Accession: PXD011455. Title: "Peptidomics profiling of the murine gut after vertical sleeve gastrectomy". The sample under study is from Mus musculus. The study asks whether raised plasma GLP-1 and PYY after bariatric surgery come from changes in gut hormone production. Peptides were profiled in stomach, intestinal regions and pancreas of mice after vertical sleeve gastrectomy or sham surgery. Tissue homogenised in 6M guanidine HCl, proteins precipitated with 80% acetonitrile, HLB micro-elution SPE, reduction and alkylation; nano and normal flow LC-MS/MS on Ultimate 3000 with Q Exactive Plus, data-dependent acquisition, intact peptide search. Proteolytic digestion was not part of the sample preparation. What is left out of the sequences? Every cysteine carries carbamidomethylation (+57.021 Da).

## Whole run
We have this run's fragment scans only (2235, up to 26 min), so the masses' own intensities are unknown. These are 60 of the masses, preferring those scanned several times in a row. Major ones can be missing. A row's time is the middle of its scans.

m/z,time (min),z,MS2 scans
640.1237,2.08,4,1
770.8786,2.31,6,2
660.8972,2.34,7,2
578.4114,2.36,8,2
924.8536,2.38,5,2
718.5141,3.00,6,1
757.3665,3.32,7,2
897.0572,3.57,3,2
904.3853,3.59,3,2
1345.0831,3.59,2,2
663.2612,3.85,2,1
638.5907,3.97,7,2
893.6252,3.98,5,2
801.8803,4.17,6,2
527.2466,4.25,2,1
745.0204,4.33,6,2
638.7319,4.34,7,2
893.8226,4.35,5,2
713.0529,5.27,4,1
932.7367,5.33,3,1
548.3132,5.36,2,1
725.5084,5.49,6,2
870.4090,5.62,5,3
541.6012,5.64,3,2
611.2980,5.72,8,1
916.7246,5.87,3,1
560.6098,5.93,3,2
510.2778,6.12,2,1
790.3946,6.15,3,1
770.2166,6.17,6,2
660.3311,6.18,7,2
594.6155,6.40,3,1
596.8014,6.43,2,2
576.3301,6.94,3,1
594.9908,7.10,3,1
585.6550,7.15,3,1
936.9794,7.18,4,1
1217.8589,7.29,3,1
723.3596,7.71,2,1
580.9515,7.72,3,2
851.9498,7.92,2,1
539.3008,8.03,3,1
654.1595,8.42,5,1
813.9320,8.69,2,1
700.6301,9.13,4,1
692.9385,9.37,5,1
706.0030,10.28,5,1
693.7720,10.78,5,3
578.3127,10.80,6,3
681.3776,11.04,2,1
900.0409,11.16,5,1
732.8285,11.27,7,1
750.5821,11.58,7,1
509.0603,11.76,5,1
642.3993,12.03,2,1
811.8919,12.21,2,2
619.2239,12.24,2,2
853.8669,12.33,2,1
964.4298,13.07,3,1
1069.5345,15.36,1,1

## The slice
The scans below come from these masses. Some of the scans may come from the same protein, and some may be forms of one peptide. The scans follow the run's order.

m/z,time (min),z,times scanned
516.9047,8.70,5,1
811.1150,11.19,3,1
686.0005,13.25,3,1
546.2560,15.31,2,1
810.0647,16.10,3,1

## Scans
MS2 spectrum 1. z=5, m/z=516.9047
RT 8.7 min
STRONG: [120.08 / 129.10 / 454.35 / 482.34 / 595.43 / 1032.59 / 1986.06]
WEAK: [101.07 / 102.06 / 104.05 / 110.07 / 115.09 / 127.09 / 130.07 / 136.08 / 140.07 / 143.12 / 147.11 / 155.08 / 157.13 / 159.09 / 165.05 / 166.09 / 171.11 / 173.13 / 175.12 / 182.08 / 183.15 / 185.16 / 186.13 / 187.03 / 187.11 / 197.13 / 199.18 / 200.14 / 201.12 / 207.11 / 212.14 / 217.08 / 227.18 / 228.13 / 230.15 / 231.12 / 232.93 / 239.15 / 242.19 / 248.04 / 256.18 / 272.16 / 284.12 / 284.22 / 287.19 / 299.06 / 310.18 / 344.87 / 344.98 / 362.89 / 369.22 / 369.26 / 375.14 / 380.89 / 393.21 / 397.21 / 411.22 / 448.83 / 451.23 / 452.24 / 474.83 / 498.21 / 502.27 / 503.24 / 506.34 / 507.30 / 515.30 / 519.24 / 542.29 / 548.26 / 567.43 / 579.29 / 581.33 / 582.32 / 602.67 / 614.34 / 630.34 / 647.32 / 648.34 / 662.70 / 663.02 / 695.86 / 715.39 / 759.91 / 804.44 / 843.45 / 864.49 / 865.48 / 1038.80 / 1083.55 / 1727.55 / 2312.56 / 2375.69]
Matches:
  VRLLLPGELAKHAVSEGTKAVTKY, probability 99%
Matched peaks:
mz,ion
482.34,b4
1986.06,y19
595.43,b5
120.08,b2-NH3^2
136.08,Imm-Y
567.43,a5
110.07,Imm-H
369.26,b3
284.12,int PGE
102.06,Imm-E
182.08,y1
630.34,y18^3
310.18,y2
662.70,y19^3
581.33,y5
397.21,int LPGE
695.86,y13^2
256.18,b2
239.15,b2-NH3
272.16,int AVT
843.45,y16-NH3^2
393.21,y3-H2O
542.29,y10^2
411.22,y3

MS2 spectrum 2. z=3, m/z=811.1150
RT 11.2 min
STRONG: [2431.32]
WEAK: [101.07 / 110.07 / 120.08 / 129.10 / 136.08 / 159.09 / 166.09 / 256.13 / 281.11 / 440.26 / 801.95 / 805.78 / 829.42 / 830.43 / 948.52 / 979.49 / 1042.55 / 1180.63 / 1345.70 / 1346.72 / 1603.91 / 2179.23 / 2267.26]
Matches:
  (ac)-ASPLRFDGRVVLVTGAGGGLGRAY, probability 60%
Matched peaks:
mz,ion
2431.32,prec
120.08,Imm-F
801.95,y17^2
829.42,b7
136.08,Imm-Y
2179.23,b22
1042.55,b9
979.49,y11

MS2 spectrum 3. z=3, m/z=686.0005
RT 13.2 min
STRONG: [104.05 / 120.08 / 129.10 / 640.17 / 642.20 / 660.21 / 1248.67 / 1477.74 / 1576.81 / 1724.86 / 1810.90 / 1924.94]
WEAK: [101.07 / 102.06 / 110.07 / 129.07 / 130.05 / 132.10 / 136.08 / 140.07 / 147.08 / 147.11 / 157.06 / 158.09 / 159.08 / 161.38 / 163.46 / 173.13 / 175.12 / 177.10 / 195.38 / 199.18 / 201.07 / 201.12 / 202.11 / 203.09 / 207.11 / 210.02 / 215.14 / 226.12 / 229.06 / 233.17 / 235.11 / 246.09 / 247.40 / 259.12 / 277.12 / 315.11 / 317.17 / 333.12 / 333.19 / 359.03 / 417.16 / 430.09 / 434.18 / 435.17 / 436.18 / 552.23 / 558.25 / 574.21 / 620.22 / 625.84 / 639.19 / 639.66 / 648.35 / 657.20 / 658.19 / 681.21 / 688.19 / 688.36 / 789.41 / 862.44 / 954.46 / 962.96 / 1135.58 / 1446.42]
Matches:
  MNSFVNDIFERIAGEASR, probability 99%
Matched peaks:
mz,ion
1810.90,y16
1576.81,y14
1477.74,y13
1248.67,y11
120.08,Imm-F
1924.94,y17
104.05,Imm-M
246.09,b2
862.44,y15^2
1135.58,y10
207.11,int SF-CO
229.06,b2-NH3
333.12,b3
315.11,b3-H2O
175.12,y1
101.07,int AG-CO
333.19,y3
102.06,Imm-E
954.46,y17-NH3^2
235.11,int SF
159.08,int AS
158.09,y1-NH3
277.12,int FE
129.07,int AG

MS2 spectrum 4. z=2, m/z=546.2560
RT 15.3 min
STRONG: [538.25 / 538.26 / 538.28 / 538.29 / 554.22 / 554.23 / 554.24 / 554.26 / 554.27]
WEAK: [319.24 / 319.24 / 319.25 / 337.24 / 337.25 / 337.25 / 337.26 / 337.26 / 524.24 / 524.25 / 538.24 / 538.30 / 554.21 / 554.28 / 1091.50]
Matches: none found

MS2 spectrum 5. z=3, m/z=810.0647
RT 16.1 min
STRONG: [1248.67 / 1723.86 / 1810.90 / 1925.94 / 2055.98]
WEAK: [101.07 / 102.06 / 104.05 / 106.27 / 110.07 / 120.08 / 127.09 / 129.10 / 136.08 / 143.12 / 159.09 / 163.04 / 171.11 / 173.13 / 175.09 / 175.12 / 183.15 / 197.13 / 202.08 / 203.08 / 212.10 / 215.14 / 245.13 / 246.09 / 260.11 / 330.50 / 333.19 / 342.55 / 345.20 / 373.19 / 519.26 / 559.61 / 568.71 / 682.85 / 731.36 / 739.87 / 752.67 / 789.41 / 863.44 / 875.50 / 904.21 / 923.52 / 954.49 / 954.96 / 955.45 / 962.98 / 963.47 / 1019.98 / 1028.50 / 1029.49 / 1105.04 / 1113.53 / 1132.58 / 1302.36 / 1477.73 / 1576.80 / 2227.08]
Compared with scan 3, the neutral mass is about 372.19 Da heavier. The peaks in common include scan 3's y1, y3, y11, y13, y14 and y16.
Matches:
  AMGIMNSFVNDIFERIAGEASR, probability 99%
Matched peaks:
mz,ion
2055.98,y18
1810.90,y16
1723.86,y15
1248.67,y11
260.11,b3
143.12,int GI-CO
203.08,b2
962.98,y17^2
120.08,Imm-F
1576.80,y14
175.09,a2
345.20,a4
104.05,Imm-M
1477.73,y13
373.19,b4
333.19,y3
1105.04,y20-NH3^2
102.06,Imm-E
1019.98,y18-NH3^2
175.12,y1
171.11,int GI
202.08,int NS
245.13,int IM
246.09,int MN
1028.50,y18^2

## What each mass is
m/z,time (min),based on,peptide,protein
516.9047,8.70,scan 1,VRLLLPGELAKHAVSEGTKAVTKY,H2bc4 (or a close relative)
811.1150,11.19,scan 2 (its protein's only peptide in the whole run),(ac)-ASPLRFDGRVVLVTGAGGGLGRAY (uncertain),"Hsd17b4, if the peptide is right (rests on one peptide)"
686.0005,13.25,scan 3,MNSFVNDIFERIAGEASR,H2bc4 (or a close relative)
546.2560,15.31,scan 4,unknown,-
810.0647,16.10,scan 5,AMGIMNSFVNDIFERIAGEASR,H2bc4 (or a close relative)

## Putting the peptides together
- Scans 1, 3 and 5: 3 peptides of Histone H2B type 1-C/E/G (H2bc4, Q6ZWY9). These scans cover residues 59-80 and 99-122 of its 126 residues. Each could also come from a close relative.